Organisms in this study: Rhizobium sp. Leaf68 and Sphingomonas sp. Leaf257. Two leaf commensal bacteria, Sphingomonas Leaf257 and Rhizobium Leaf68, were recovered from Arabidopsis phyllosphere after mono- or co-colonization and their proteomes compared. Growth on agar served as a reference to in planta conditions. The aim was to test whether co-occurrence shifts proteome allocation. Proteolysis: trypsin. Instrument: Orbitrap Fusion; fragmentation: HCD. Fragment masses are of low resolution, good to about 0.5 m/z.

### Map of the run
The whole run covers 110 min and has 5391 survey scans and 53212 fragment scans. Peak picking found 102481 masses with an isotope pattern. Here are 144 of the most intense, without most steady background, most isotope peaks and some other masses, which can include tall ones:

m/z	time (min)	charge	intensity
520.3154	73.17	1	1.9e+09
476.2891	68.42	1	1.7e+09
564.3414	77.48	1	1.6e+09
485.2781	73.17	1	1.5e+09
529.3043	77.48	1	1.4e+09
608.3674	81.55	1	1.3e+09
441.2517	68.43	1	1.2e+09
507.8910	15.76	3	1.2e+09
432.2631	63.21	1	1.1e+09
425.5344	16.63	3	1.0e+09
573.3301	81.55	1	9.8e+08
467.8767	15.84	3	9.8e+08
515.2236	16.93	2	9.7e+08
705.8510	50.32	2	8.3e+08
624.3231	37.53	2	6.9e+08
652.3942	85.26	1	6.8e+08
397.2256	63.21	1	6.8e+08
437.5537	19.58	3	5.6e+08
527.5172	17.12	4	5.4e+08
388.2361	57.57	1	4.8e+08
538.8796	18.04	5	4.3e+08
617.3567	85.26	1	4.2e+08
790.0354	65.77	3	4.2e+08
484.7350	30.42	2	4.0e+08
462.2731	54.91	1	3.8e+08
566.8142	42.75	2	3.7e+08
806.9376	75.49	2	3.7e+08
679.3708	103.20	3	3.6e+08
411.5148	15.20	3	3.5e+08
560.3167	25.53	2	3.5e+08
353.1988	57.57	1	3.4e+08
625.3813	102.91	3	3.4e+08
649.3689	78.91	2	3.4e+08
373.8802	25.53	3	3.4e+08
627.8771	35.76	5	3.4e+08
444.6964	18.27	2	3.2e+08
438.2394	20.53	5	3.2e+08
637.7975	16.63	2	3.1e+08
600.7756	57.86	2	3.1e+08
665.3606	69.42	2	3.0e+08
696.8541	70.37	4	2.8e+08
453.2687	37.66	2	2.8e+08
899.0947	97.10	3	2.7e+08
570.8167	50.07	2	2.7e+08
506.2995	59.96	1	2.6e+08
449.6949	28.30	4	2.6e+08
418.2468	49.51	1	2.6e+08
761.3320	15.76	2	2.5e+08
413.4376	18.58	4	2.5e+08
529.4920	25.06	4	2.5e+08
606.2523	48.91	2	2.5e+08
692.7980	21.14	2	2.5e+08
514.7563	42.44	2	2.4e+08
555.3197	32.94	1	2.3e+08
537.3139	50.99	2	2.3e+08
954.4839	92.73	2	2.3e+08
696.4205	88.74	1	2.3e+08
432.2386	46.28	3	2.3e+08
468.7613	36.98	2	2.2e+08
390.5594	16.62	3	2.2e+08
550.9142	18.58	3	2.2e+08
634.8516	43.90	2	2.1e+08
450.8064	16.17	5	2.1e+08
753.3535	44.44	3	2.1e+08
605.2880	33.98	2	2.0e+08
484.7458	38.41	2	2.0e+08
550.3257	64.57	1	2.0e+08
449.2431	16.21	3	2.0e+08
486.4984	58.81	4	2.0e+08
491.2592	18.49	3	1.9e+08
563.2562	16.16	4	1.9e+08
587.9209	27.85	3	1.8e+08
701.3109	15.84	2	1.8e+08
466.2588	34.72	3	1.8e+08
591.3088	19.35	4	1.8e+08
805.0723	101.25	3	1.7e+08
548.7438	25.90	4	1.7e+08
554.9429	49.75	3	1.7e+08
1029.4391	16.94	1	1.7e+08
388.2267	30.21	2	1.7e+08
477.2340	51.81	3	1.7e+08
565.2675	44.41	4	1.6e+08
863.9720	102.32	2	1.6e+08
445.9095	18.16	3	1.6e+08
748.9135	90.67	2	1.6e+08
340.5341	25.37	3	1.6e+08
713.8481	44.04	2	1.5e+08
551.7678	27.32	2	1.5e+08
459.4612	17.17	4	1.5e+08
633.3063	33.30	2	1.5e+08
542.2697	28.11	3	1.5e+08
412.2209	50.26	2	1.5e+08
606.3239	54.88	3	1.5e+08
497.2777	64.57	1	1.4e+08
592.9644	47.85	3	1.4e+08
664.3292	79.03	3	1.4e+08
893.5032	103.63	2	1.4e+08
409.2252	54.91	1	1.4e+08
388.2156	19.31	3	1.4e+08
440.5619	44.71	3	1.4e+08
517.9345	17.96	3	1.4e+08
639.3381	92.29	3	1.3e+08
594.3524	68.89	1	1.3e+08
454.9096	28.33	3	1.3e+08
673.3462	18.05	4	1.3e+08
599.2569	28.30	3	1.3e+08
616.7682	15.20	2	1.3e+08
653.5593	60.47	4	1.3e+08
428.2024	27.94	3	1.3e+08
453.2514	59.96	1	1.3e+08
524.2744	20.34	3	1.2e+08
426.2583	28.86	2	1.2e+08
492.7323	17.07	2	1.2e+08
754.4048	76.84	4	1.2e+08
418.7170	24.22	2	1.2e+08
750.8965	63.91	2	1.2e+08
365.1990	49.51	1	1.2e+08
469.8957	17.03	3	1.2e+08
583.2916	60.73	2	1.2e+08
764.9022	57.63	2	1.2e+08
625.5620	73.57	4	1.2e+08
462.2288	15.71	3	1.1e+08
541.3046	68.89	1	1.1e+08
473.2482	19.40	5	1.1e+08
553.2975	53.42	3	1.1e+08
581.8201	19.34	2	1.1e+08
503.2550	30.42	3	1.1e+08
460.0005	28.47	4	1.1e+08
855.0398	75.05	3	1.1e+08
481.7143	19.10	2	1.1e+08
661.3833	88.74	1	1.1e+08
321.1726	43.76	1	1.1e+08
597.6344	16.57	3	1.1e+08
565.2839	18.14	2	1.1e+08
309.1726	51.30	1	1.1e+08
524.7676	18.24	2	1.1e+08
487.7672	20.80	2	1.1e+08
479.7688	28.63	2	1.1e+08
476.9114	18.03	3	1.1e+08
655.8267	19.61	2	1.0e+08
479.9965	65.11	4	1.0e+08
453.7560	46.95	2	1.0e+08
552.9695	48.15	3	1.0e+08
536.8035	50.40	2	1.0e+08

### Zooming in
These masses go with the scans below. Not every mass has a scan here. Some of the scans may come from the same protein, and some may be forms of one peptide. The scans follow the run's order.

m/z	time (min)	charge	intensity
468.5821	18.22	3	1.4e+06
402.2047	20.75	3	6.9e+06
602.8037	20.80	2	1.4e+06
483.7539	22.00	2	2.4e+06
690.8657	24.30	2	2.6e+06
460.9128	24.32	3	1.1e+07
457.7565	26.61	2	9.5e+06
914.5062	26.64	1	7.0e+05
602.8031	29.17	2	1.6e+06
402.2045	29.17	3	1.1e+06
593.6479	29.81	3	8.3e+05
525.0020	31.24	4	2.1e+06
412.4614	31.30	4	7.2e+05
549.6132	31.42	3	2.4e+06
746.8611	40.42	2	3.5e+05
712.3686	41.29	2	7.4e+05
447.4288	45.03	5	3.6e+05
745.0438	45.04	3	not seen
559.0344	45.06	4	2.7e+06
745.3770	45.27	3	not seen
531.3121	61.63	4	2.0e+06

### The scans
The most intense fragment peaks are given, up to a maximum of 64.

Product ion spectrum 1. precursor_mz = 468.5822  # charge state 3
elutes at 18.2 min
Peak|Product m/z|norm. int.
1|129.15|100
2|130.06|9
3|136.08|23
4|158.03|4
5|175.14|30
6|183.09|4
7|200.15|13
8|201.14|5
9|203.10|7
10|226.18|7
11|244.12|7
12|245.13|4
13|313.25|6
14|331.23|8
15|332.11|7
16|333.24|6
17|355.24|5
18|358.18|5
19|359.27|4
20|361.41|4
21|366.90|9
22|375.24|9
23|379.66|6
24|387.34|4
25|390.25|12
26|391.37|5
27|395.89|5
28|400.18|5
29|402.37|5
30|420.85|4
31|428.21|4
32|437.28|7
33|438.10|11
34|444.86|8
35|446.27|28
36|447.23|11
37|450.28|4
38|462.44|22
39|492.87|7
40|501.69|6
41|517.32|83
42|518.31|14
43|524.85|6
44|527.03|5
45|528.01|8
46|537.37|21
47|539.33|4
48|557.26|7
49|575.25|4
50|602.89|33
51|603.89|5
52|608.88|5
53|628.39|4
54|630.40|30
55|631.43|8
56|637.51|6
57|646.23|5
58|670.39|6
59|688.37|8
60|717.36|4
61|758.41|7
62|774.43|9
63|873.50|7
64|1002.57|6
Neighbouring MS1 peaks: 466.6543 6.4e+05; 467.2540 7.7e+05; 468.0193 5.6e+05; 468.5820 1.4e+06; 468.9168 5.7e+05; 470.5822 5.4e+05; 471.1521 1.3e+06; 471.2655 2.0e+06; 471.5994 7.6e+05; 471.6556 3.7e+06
Interpretation: AKMAEDKIAAAER
Confidence: 99%
Ions assigned: y1+ (175.14), y3+ (375.24), y4+ (446.27), y5+ (517.32), y6+ (630.40), y7+ (758.41), y8+ (873.50), y8++ (437.28), y9+ (1002.57), y10++ (537.37), y11++ (602.89), b2+ (200.15), b3+ (331.23), b6+ (646.23), b7+ (774.43), y3-NH3+ (358.18), b3-H2O+ (313.25), y4+ iso1 (447.23), y5+ iso1 (518.31), y6+ iso1 (631.43)

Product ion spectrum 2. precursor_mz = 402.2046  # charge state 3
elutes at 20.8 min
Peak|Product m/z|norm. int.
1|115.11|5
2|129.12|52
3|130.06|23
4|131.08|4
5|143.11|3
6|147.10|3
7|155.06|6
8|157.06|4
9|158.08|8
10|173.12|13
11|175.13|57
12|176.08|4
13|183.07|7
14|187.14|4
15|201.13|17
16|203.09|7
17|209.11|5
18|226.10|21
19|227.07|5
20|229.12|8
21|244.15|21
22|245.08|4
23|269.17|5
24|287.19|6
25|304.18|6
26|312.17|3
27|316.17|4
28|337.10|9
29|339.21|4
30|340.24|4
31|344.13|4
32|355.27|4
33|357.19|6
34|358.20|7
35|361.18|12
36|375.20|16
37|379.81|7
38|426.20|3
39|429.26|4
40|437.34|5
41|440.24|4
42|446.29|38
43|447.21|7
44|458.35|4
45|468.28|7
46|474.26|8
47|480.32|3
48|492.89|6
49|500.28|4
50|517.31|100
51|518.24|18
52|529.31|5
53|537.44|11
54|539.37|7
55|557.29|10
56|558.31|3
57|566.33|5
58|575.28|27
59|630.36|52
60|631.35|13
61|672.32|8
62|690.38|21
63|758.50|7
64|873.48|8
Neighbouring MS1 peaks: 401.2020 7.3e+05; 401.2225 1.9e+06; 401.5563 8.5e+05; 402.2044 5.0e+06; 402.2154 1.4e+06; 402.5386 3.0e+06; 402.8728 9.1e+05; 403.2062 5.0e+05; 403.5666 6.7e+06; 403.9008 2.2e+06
Against scan 1, the neutral mass is about 199.13 Da lighter. Recurring here: scan 1's y3+, y4+, y5+, y6+, y7+, y8+, y8++ and y10++. Moved by the same mass: that scan's b7+ to 575.28 (b5+ here).
Interpretation: MAEDKIAAAER
Confidence: 99%
Ions assigned: y1+ (175.13), y3+ (375.20), y4+ (446.29), y5+ (517.31), y6+ (630.36), y7+ (758.50), y7++ (379.81), y8+ (873.48), y8++ (437.34), y10++ (537.44), b2+ (203.09), b5+ (575.28), y1-NH3+ (158.08), y2-NH3+ (287.19), y3-H2O+ (357.19), y3-NH3+ (358.20), y5-NH3+ (500.28), b5-H2O+ (557.29), y5+ iso1 (518.24), b5-H2O+ iso1 (558.31), y6+ iso1 (631.35)

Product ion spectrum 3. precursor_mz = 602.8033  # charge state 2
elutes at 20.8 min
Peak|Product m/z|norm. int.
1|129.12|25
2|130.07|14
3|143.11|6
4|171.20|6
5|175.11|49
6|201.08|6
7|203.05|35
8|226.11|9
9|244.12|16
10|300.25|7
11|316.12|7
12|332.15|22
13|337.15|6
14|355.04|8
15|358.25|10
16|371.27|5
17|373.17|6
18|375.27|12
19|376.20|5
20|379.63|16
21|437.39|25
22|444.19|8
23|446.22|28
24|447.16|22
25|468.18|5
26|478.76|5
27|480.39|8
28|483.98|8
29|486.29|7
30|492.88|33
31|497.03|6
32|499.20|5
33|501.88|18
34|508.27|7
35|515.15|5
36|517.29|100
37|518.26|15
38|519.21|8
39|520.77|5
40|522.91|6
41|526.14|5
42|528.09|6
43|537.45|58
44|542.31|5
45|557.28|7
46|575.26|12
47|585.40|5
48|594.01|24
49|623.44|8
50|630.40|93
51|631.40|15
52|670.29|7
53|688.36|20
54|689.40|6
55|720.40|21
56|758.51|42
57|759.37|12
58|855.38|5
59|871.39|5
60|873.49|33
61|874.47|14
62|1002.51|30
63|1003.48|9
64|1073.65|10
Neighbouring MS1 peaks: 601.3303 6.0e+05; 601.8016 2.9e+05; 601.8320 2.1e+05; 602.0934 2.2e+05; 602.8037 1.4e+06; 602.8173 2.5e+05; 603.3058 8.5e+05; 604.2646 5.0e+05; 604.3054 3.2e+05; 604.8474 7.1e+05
The same neutral mass as scan 2, at another charge and at about the same time. Recurring here: scan 2's y3+, y4+, y5+, y6+, y7+, y8+, y8++ and y10++.
Interpretation: MAEDKIAAAER
Confidence: 99%
Ions assigned: y3+ (375.27), y4+ (446.22), y5+ (517.29), y6+ (630.40), y7+ (758.51), y8+ (873.49), y8++ (437.39), y9+ (1002.51), y9++ (501.88), y10+ (1073.65), y10++ (537.45), b2+ (203.05), b3+ (332.15), b4+ (447.16), b5+ (575.26), b6+ (688.36), y3-NH3+ (358.25), y5-H2O+ (499.20), y8-H2O+ (855.38), y9-H2O++ (492.88), b5-H2O+ (557.28), b6-H2O+ (670.29), y1+ or a2+ (175.11), precursor-H2O++ (594.01), y5+ iso1 (518.26), y6+ iso1 (631.40), b6+ iso1 (689.40), y8+ iso1 (874.47), y9+ iso1 (1003.48)

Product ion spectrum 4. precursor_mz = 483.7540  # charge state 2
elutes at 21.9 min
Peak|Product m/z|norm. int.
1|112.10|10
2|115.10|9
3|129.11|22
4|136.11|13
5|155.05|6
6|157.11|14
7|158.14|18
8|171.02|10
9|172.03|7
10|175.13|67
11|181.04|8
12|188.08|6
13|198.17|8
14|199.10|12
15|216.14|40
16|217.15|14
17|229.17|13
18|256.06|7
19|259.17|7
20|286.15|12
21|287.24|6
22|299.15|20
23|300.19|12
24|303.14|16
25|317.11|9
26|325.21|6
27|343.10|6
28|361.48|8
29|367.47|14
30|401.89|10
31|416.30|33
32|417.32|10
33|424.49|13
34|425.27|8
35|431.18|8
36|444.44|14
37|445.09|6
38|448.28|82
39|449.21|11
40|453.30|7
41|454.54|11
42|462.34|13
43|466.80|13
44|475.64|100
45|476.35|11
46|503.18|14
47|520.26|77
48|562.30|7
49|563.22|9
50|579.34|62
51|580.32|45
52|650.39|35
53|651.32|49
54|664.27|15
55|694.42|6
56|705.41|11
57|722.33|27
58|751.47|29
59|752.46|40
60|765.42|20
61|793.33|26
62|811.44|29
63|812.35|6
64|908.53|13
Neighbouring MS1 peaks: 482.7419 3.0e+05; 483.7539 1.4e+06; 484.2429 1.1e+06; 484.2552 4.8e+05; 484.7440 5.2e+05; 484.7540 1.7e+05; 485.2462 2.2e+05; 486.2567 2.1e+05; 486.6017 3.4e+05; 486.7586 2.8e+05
Interpretation: TNTAYLQR
Confidence: 99%
Ions assigned: y1+ (175.13), y2+ (303.14), y3+ (416.30), y4+ (579.34), y5+ (650.39), y6+ (751.47), b2+ (216.14), b3+ (317.11), b6+ (664.27), y1-H2O+ (157.11), y1-NH3+ (158.14), y2-NH3+ (286.15), y4-NH3+ (562.30), b2-H2O+ (198.17), b2-NH3+ (199.10), b3-H2O+ (299.15), a2+ (188.08), precursor-NH3++ (475.64), immonium Y (136.11), y3+ iso1 (417.32)

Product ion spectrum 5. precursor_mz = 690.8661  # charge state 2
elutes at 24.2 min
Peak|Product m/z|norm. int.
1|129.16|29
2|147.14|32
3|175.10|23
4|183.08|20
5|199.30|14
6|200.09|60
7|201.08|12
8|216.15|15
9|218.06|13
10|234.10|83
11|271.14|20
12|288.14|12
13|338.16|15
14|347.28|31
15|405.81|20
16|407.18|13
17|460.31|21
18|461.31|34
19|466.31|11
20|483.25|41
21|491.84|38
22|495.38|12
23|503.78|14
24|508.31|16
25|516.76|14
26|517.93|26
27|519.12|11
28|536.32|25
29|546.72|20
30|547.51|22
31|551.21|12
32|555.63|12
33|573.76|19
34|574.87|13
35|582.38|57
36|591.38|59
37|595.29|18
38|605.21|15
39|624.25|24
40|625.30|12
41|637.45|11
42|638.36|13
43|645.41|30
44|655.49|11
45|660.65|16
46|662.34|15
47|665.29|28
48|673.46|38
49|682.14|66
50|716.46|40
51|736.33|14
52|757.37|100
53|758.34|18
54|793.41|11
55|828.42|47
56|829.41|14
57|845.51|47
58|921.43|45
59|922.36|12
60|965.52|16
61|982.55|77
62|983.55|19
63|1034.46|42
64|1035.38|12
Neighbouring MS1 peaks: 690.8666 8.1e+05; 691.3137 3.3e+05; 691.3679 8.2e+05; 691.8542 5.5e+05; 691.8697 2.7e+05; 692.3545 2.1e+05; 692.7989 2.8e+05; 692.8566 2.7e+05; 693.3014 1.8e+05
Interpretation: AQAQHEAGQLLSK
Confidence: 99%
Ions assigned: y1+ (147.14), y2+ (234.10), y3+ (347.28), y4+ (460.31), y6+ (645.41), y7+ (716.46), y8+ (845.51), y9+ (982.55), y9++ (491.84), y11++ (591.38), y12++ (655.49), b2+ (200.09), b3+ (271.14), b5+ (536.32), b6+ (665.29), b7+ (736.33), b8+ (793.41), b9+ (921.43), b9++ (461.31), b10+ (1034.46), b10++ (517.93), y1-H2O+ (129.16), y2-H2O+ (216.15), y9-NH3+ (965.52), b2-NH3+ (183.08), a5+ (508.31), precursor-H2O++ (682.14), b9+ iso1 (922.36), y9+ iso1 (983.55), b10+ iso1 (1035.38)

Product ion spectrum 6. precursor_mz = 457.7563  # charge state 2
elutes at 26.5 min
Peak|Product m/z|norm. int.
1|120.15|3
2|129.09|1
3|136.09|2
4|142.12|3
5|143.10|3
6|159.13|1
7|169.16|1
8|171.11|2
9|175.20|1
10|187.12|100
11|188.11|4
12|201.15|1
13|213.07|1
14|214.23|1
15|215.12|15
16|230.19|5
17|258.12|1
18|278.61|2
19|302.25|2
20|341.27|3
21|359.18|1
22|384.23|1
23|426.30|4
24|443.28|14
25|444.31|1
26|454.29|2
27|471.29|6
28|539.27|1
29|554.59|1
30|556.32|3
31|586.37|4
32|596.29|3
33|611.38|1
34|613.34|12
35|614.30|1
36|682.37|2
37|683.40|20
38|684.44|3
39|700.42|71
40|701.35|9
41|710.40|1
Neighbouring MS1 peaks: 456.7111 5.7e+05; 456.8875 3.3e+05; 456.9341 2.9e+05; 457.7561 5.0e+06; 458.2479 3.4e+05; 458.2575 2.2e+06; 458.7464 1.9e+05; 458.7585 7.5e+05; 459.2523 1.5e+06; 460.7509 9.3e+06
Interpretation: TISGLGRPN
Confidence: 99%
Ions assigned: y2+ (230.19), y4+ (443.28), y5+ (556.32), y6+ (613.34), y7+ (700.42), b2+ (215.12), y4-NH3+ (426.30), y6-NH3+ (596.29), y7-NH3+ (683.40), b4-H2O+ (341.27), b5-H2O+ (454.29), a2+ (187.12), y4+ iso1 (444.31), y6+ iso1 (614.30), y7-NH3+ iso1 (684.44), y7+ iso1 (701.35)

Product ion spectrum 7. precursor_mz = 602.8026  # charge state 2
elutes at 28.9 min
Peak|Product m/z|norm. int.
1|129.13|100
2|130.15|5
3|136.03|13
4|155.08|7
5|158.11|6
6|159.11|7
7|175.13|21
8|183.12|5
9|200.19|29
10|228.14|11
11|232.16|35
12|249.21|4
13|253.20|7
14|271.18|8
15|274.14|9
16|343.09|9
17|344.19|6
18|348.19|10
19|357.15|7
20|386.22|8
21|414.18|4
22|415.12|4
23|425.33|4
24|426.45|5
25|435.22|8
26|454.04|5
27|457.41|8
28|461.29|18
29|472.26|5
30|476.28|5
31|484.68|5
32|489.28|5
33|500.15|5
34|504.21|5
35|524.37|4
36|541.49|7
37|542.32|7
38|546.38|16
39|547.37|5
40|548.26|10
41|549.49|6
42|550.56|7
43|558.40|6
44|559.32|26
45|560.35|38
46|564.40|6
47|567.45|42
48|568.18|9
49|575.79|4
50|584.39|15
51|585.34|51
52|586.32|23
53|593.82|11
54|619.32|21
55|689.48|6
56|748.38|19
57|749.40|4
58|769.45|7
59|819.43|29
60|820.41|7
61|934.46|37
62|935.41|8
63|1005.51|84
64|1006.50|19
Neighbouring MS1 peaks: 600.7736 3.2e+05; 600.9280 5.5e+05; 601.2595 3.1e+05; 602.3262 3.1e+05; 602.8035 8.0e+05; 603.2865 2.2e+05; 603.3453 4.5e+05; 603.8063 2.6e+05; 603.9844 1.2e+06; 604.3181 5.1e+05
Interpretation: AKADAEALMER
Confidence: 99%
Ions assigned: y1+ (175.13), y3+ (435.22), y4+ (548.26), y5+ (619.32), y6+ (748.38), y7+ (819.43), y8+ (934.46), y9+ (1005.51), y10++ (567.45), b2+ (200.19), b3+ (271.18), b4+ (386.22), b5+ (457.41), b6+ (586.32), y1-NH3+ (158.11), b2-NH3+ (183.12), b3-H2O+ (253.20), precursor-H2O++ (593.82), y6+ iso1 (749.40), y7+ iso1 (820.41), y8+ iso1 (935.41), y9+ iso1 (1006.50)

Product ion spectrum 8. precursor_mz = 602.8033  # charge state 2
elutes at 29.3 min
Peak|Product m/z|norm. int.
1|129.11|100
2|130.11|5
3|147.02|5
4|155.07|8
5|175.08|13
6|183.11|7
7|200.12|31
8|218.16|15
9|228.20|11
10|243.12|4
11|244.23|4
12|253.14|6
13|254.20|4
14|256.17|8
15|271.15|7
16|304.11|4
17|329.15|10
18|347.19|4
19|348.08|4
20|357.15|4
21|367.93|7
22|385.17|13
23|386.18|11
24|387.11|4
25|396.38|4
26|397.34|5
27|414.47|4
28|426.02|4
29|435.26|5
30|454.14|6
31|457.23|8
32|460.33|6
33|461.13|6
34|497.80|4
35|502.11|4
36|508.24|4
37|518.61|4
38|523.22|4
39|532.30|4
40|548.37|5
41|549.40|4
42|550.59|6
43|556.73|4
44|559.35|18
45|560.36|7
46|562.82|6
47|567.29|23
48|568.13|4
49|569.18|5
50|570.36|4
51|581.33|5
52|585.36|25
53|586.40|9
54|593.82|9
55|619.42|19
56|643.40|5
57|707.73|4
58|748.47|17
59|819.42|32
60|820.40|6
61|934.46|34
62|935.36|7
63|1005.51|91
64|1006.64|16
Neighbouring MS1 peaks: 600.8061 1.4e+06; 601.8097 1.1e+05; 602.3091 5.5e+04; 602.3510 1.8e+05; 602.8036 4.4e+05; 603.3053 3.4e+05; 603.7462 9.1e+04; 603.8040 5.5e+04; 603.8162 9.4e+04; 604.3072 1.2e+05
Same precursor as scan 7 and at about the same time. Shared peaks include that scan's y3+, y4+, y5+, y6+, y7+, y8+, y9+ and y10++.
Interpretation: AKADAEALMER
Confidence: 99%
Ions assigned: y1+ (175.08), y2+ (304.11), y3+ (435.26), y4+ (548.37), y5+ (619.42), y6+ (748.47), y7+ (819.42), y8+ (934.46), y9+ (1005.51), y10++ (567.29), b2+ (200.12), b3+ (271.15), b4+ (386.18), b5+ (457.23), b7++ (329.15), b2-NH3+ (183.11), b3-H2O+ (253.14), b6-NH3+ (569.18), a3+ (243.12), precursor-H2O++ (593.82), b4+ iso1 (387.11), y7+ iso1 (820.40), y8+ iso1 (935.36), y9+ iso1 (1006.64)

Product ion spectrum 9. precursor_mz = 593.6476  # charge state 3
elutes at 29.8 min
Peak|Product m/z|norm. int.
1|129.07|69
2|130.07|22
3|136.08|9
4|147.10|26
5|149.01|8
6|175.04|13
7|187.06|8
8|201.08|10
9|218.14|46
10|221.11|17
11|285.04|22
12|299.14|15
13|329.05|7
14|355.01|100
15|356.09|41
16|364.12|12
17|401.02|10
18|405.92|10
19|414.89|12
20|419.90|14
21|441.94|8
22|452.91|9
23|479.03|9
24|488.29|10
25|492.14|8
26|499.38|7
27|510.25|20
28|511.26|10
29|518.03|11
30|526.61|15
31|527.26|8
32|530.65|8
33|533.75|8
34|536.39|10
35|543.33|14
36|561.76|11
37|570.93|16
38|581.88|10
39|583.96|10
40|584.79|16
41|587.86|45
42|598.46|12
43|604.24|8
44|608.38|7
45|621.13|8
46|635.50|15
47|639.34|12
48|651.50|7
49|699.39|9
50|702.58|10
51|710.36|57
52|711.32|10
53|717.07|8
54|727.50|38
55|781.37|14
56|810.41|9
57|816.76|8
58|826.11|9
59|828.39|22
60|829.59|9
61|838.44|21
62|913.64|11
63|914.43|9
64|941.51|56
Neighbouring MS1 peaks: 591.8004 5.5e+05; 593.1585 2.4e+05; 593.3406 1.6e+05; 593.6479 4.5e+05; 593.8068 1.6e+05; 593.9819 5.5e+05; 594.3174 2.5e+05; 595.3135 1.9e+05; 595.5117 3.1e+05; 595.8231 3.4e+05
Interpretation: LRQEAETLKAEYEAK
Confidence: 99%
Ions assigned: y1+ (147.10), y2+ (218.14), y4+ (510.25), y5+ (639.34), y6+ (710.36), y7+ (838.44), y7++ (419.90), b4+ (527.26), b5+ (598.46), b6+ (727.50), b7+ (828.39), b7++ (414.89), b8+ (941.51), b10++ (570.93), b11++ (635.50), b12++ (717.07), b13++ (781.37), y1-H2O+ (129.07), y2-NH3+ (201.08), y3-H2O+ (329.05), y4-H2O+ (492.14), b7-H2O+ (810.41), a4+ (499.38), a6+ (699.39), precursor-H2O+++ (587.86), immonium Y (136.08), y6+ iso1 (711.32), b7+ iso1 (829.59)

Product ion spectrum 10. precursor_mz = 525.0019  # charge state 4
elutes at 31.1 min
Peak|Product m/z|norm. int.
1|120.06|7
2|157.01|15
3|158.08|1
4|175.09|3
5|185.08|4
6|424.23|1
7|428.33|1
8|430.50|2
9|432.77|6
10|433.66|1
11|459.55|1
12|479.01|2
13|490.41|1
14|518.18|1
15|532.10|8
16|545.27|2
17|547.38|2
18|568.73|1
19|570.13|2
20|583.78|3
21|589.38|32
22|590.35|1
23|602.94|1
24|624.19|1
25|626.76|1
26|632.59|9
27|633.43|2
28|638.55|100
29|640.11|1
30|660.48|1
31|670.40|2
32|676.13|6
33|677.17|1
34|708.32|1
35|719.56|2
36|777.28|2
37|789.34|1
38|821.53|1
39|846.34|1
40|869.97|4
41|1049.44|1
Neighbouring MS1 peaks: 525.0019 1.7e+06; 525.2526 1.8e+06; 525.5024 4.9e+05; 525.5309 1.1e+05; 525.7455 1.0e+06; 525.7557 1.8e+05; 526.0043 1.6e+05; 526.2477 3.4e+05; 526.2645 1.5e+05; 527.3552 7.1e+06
Interpretation: LEGEINTYWGLLDSEDSR
Confidence: 45%
Not ruled out: ESTLSAEAATDSEIC(+57.02)IFPR (5%); none of these (50%)
Another sequence also explains some of the peaks.
Ions assigned for the leading candidate: y1+ (175.09), y10++ (589.38), b11++ (638.55), y1-H2O+ (157.01)

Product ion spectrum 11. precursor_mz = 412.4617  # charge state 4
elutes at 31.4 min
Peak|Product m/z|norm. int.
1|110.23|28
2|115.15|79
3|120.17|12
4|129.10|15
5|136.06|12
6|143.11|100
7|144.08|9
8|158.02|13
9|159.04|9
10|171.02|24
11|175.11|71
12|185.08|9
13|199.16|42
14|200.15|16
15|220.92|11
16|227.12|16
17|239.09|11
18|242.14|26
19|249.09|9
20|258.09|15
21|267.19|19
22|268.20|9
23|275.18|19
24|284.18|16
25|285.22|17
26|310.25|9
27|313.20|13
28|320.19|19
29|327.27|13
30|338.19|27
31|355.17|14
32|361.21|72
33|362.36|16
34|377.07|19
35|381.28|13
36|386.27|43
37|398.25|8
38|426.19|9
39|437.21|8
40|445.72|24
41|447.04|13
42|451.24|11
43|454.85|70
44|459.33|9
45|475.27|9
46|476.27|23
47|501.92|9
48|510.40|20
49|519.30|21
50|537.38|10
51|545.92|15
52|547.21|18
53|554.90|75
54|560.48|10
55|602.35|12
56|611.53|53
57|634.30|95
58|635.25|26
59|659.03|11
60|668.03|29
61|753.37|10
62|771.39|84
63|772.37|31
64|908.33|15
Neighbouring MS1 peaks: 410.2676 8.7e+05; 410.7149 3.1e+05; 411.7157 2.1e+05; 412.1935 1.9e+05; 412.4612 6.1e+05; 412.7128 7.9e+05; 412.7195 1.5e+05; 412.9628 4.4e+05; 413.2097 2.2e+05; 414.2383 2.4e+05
Interpretation: AAGLLIAEHHSADADR
Confidence: 99%
Ions assigned: y1+ (175.11), y3+ (361.21), y4+ (476.27), y5+ (547.21), y6+ (634.30), y7+ (771.39), y7++ (386.27), y8+ (908.33), y8++ (454.85), y9++ (519.30), y10++ (554.90), y11++ (611.53), y12++ (668.03), b2+ (143.11), b4+ (313.20), a2+ (115.15), a4+ (285.22), a5+ (398.25), y8-H2O++ or y12+++ (445.72), y7-H2O+ or y14++ (753.37), immonium H (110.23), y3+ iso1 (362.36), y6+ iso1 (635.25), y7+ iso1 (772.37)

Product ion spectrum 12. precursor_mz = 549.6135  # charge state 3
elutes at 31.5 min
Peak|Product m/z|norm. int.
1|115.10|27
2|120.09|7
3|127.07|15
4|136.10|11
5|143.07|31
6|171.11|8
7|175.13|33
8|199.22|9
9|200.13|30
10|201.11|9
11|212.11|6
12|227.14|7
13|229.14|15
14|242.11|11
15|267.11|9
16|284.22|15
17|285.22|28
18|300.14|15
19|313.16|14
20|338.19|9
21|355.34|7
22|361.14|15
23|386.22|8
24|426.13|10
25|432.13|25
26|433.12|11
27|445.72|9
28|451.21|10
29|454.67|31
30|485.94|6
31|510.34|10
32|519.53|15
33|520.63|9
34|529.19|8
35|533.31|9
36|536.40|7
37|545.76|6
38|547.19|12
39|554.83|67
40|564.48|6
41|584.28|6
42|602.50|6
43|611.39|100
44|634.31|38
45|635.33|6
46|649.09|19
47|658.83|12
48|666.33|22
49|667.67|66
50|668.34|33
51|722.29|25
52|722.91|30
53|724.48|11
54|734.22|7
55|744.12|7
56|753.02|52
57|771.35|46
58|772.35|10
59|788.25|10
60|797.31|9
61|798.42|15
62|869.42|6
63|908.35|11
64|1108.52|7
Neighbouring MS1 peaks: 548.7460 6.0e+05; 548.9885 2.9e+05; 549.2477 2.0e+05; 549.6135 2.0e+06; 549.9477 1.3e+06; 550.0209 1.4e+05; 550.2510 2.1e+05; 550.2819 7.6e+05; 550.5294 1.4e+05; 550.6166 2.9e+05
The same neutral mass as scan 11, in a different charge state and at about the same time. Recurring here: that scan's y7+, y7++, y8+, y8++, y9++, y10++, y11++ and y12++.
Interpretation: AAGLLIAEHHSADADR
Confidence: 99%
Ions assigned: y1+ (175.13), y3+ (361.14), y5+ (547.19), y6+ (634.31), y7+ (771.35), y7++ (386.22), y8+ (908.35), y8++ (454.67), y9++ (519.53), y10+ (1108.52), y10++ (554.83), y11++ (611.39), y12++ (667.67), y13++ (724.48), y14++ (753.02), y15++ (788.25), b2+ (143.07), b3+ (200.13), b4+ (313.16), y5-H2O+ (529.19), y9-H2O++ (510.34), y10-H2O++ (545.76), y11-H2O++ (602.50), y12-H2O++ (658.83), y14-H2O++ (744.12), a2+ (115.10), a4+ (285.22), y8-H2O++ or y12+++ (445.72), y6+ iso1 (635.33), y7+ iso1 (772.35)

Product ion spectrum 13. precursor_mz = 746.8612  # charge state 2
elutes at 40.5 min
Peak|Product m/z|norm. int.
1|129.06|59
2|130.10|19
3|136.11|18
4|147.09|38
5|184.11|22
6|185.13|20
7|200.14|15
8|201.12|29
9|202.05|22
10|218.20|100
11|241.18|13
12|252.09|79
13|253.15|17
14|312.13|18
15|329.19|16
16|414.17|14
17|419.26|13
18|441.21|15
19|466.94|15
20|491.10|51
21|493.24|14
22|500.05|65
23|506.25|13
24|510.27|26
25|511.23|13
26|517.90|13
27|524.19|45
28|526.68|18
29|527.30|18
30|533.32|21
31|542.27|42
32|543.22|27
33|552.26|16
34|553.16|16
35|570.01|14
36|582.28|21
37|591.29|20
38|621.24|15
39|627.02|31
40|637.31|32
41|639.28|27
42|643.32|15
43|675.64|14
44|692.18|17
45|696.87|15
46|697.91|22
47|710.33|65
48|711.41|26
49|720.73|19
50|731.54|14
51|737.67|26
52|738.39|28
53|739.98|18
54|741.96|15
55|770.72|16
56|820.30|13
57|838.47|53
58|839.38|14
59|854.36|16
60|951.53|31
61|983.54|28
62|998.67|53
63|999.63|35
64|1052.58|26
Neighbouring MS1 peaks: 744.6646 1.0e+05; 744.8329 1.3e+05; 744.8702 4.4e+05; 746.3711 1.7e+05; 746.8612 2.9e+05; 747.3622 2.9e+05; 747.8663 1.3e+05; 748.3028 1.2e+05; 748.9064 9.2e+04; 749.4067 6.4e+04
Against scan 9, this peptide measures about 286.21 Da lighter. The peaks in common include scan 9's y1+, y2+, y4+, y5+, y6+ and y7+. Moved by the same mass: scan 9's b4+ to 241.18 (b2+ here), b5+ to 312.13 (b3+ here), b6+ to 441.21 (b4+ here), b7+ to 542.27 (b5+ here).
Interpretation: (-17.03)-QEAETLKAEYEAK
Confidence: 99%
Ions assigned: y1+ (147.09), y2+ (218.20), y4+ (510.27), y5+ (639.28), y6+ (710.33), y7+ (838.47), y8+ (951.53), y9+ (1052.58), y10++ (591.29), y11++ (627.02), b2+ (241.18), b3+ (312.13), b4+ (441.21), b5+ (542.27), b8+ (854.36), b9+ (983.54), y1-H2O+ (129.06), y2-H2O+ (200.14), y2-NH3+ (201.12), y3-H2O+ (329.19), y4-NH3+ (493.24), b5-H2O+ (524.19), b6-H2O+ (637.31), immonium Y (136.11), y6+ iso1 (711.41), y7+ iso1 (839.38)

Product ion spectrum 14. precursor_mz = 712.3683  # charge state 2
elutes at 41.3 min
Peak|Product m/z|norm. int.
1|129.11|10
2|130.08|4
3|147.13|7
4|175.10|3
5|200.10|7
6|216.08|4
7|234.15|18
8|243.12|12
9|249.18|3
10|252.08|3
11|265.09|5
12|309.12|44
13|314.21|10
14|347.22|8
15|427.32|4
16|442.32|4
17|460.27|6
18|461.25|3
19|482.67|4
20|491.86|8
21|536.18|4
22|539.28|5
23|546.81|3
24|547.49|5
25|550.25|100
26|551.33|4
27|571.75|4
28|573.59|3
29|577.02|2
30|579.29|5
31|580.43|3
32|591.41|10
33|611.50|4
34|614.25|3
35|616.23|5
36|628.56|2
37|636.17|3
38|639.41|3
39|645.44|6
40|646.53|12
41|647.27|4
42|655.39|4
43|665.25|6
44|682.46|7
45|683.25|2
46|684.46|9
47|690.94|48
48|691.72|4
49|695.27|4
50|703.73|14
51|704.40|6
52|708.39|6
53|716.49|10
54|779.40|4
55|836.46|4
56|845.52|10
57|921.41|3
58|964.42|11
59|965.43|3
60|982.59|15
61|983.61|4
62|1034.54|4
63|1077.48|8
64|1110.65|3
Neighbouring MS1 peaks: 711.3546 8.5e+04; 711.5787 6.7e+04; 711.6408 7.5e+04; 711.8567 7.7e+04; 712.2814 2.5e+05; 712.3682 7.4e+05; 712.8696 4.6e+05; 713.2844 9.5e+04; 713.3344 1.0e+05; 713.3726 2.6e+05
Relative to scan 5, the neutral mass is about 43.00 Da heavier. The peaks in common include scan 5's y4+, y6+, y7+, y8+, y9+, y9++, y11++ and y12++. Shifted by that mass: that scan's b2+ to 243.12, b3+ to 314.21, b5+ to 579.29, b6+ to 708.39, b7+ to 779.40.
Interpretation: (+43.01)-AQAQHEAGQLLSK
Confidence: 90%
Ions assigned: y1+ (147.13), y2+ (234.15), y3+ (347.22), y4+ (460.27), y6+ (645.44), y7+ (716.49), y8+ (845.52), y9+ (982.59), y9++ (491.86), y10+ (1110.65), y11++ (591.41), y12++ (655.39), b2+ (243.12), b3+ (314.21), b5+ (579.29), b6+ (708.39), b7+ (779.40), b8+ (836.46), b9+ (964.42), b10+ (1077.48), y1-H2O+ (129.11), y2-H2O+ (216.08), y12-H2O++ (646.53), y4+ iso1 (461.25), y9+ iso1 (983.61)

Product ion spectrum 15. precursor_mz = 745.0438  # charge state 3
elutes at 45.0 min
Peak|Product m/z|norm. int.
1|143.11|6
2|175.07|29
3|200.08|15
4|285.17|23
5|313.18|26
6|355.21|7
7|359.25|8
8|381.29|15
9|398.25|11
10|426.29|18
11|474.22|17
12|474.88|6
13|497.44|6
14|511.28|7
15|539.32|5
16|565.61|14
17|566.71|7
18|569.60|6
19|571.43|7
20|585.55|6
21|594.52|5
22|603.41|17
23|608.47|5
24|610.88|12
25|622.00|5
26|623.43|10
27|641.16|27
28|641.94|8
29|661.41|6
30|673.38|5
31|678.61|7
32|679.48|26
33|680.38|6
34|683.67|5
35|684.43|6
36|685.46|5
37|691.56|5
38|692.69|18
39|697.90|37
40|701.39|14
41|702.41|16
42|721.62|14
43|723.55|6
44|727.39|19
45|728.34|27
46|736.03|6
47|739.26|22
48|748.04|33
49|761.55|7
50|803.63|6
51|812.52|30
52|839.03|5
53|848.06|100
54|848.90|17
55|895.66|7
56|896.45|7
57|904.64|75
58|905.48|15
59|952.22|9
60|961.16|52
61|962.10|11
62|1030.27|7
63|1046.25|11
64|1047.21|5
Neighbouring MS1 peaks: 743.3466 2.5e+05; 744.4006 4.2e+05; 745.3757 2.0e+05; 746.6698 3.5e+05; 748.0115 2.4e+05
Against scan 12, this peptide measures about 586.29 Da heavier. Shared peaks include scan 12's b2+, b3+, b4+ and y1+. Shifted by that mass, divided by the ion's charge: scan 12's y8++ to 748.04 (y13++ here), y9++ to 812.52 (y14++ here), y10++ to 848.06 (y15++ here), y11++ to 904.64 (y16++ here), y12++ to 961.16 (y17++ here).
Interpretation: AAGLLIAEHHSADADRAMIDR
Confidence: 99%
Ions assigned: y1+ (175.07), y6++ (381.29), y8++ (474.22), y11++ (610.88), y13++ (748.04), y14++ (812.52), y15++ (848.06), y15+++ (565.61), y16++ (904.64), y16+++ (603.41), y17++ (961.16), y17+++ (641.16), y19++ (1046.25), y19+++ (697.90), y20+++ (721.62), b2+ (143.11), b3+ (200.08), b4+ (313.18), b5+ (426.29), b6+ (539.32), a4+ (285.17), a5+ (398.25), y12++ or b14++ (679.48)

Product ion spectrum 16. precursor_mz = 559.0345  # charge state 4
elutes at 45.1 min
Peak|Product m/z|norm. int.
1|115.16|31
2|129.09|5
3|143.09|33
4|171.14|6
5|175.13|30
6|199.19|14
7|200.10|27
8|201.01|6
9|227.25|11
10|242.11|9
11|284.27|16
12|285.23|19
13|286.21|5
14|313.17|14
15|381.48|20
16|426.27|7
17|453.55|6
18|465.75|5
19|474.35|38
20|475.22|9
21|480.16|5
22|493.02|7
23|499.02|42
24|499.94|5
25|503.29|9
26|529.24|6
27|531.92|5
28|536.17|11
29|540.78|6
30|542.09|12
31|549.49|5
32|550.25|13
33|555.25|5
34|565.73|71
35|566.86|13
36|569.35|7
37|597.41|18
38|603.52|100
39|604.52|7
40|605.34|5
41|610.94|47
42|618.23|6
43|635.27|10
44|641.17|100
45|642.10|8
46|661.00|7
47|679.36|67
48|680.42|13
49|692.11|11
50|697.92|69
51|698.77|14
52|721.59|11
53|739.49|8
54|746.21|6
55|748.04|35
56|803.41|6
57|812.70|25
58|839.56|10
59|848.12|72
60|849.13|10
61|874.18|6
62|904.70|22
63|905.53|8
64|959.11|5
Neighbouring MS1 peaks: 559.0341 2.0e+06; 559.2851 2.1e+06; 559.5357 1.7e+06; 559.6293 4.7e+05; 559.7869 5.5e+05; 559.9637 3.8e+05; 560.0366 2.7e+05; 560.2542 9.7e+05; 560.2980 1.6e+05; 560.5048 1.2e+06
Same neutral mass as scan 15, at another charge and at about the same time. Recurring here: that scan's y13++, y14++, y15++, y15+++, y16++, y16+++, y17+++ and y19+++.
Interpretation: AAGLLIAEHHSADADRAMIDR
Confidence: 99%
Ions assigned: y1+ (175.13), y6++ (381.48), y8++ (474.35), y9++ (531.92), y11++ (610.94), y13++ (748.04), y13+++ (499.02), y14++ (812.70), y15++ (848.12), y15+++ (565.73), y16++ (904.70), y16+++ (603.52), y17+++ (641.17), y19+++ (697.92), b2+ (143.09), b3+ (200.10), b4+ (313.17), b5+ (426.27), b8+ (739.49), y14-H2O++ (803.41), a2+ (115.16), a4+ (285.23), y14+++ or b11-H2O++ (542.09), y12++ or b14++ (679.36), y20+++ or b8-H2O+ (721.59)

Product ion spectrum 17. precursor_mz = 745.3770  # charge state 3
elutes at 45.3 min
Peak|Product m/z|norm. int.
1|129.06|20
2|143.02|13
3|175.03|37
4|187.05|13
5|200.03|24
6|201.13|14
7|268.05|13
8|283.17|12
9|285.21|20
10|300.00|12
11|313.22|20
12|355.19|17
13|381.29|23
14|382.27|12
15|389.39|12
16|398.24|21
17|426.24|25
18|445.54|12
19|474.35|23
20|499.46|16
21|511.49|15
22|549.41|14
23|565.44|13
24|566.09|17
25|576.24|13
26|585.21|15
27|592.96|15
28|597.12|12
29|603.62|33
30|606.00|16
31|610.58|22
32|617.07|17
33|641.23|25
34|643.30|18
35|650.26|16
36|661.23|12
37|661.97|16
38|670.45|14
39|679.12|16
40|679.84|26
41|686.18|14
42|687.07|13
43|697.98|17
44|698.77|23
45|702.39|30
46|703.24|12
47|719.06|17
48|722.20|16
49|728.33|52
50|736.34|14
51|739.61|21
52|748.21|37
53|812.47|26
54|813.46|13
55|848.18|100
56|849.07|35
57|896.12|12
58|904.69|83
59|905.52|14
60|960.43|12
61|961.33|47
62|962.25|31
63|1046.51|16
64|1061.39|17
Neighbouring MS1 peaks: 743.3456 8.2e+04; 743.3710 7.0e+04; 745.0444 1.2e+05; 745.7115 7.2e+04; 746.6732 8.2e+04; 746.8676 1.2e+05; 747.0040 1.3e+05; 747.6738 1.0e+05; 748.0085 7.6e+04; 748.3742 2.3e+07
Interpretation: AAGLLIAEHHSADADRAMIDR with an M+1 precursor
Confidence: 99%
Ions assigned: y1+ (175.03), y6++ (381.29), y8++ (474.35), y13++ (748.21), y14++ (812.47), y15++ (848.18), y16++ (904.69), y16+++ (603.62), y17++ (961.33), y17+++ (641.23), y19++ (1046.51), y19+++ (697.98), b2+ (143.02), b3+ (200.03), b4+ (313.22), b5+ (426.24), b7+ or y11++ (610.58), b14-H2O++ or y12-H2O++ (670.45)

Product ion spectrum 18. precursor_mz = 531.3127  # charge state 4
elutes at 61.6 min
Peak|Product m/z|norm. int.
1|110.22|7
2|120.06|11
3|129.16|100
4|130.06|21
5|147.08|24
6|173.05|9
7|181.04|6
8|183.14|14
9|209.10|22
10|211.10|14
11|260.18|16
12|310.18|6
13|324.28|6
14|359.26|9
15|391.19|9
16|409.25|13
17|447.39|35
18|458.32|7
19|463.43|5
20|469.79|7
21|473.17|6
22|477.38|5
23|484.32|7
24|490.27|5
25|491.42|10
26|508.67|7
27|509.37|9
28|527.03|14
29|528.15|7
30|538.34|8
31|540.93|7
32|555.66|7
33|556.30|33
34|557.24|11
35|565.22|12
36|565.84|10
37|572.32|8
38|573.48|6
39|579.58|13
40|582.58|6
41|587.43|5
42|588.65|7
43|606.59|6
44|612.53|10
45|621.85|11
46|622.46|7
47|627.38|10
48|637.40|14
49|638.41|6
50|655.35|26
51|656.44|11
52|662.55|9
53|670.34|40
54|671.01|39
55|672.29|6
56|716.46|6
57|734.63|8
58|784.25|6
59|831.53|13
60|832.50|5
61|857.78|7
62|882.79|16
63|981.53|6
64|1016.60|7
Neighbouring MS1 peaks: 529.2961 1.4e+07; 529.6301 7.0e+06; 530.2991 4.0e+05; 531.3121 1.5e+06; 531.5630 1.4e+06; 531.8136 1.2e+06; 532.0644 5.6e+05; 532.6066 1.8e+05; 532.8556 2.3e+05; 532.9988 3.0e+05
Interpretation: HATVFVKPLLGKDEEVVIK
Confidence: 99%
Ions assigned: y1+ (147.08), y2+ (260.18), y3+ (359.26), y4+ (458.32), y5+ (587.43), y6+ (716.46), y7+ (831.53), y9+ (1016.60), y10++ (565.22), y12++ (670.34), y12+++ (447.39), y13++ (734.63), y14++ (784.25), y15++ (857.78), y15+++ (572.32), y18+++ (662.55), b2+ (209.10), b3+ (310.18), b4+ (409.25), b5+ (556.30), b6+ (655.35), b11++ (582.58), b16++ (882.79), y1-H2O+ (129.16), b4-H2O+ (391.19), b5-H2O+ (538.34), a2+ (181.04), a6+ (627.38), y11++ or b17+++ (621.85), b12-H2O++ or b6-H2O+ (637.40), precursor-H2O++++ (527.03), immonium F (120.06), b5+ iso1 (557.24), b6+ iso1 (656.44), y7+ iso1 (832.50)

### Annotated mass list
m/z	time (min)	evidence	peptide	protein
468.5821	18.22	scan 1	AKMAEDKIAAAER	atpF
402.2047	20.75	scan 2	MAEDKIAAAER	atpF
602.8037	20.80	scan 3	MAEDKIAAAER	atpF
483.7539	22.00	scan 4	TNTAYLQR	rbfA
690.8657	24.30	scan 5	AQAQHEAGQLLSK	atpF
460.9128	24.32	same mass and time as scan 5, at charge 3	AQAQHEAGQLLSK	atpF
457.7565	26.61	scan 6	TISGLGRPN	atpF
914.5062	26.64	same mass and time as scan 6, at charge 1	TISGLGRPN	atpF
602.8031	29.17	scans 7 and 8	AKADAEALMER	atpF
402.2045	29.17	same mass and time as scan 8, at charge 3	AKADAEALMER	atpF
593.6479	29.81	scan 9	LRQEAETLKAEYEAK	atpF
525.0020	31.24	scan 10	LEGEINTYWGLLDSEDSR (only a guess)	-
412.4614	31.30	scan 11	AAGLLIAEHHSADADR	atpF
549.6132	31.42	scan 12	AAGLLIAEHHSADADR	atpF
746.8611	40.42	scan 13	(-17.03)-QEAETLKAEYEAK	atpF
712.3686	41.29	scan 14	(+43.01)-AQAQHEAGQLLSK	atpF
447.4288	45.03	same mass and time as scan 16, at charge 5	AAGLLIAEHHSADADRAMIDR	atpF
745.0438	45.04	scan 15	AAGLLIAEHHSADADRAMIDR	atpF
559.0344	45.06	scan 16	AAGLLIAEHHSADADRAMIDR	atpF
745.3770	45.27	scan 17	AAGLLIAEHHSADADRAMIDR with an M+1 precursor	atpF
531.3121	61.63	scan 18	HATVFVKPLLGKDEEVVIK	rbfA

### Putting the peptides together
- Scans 1, 2, 3, 5, 6, 7, 8, 9, 11, 12, 13, 14, 15, 16 and 17: 9 peptides of ATP synthase subunit b (atpF, A0A7Y7QW15, Sphingomonas sanguinis). These scans cover residues 110-124, 137-160, 162-174 and 191-220 of its 220 residues.
- Scans 4 and 18: 2 peptides of Ribosome-binding factor A (rbfA, A0A7Y7QV10, Sphingomonas sanguinis). These scans cover residues 57-75 and 79-86 of its 135 residues.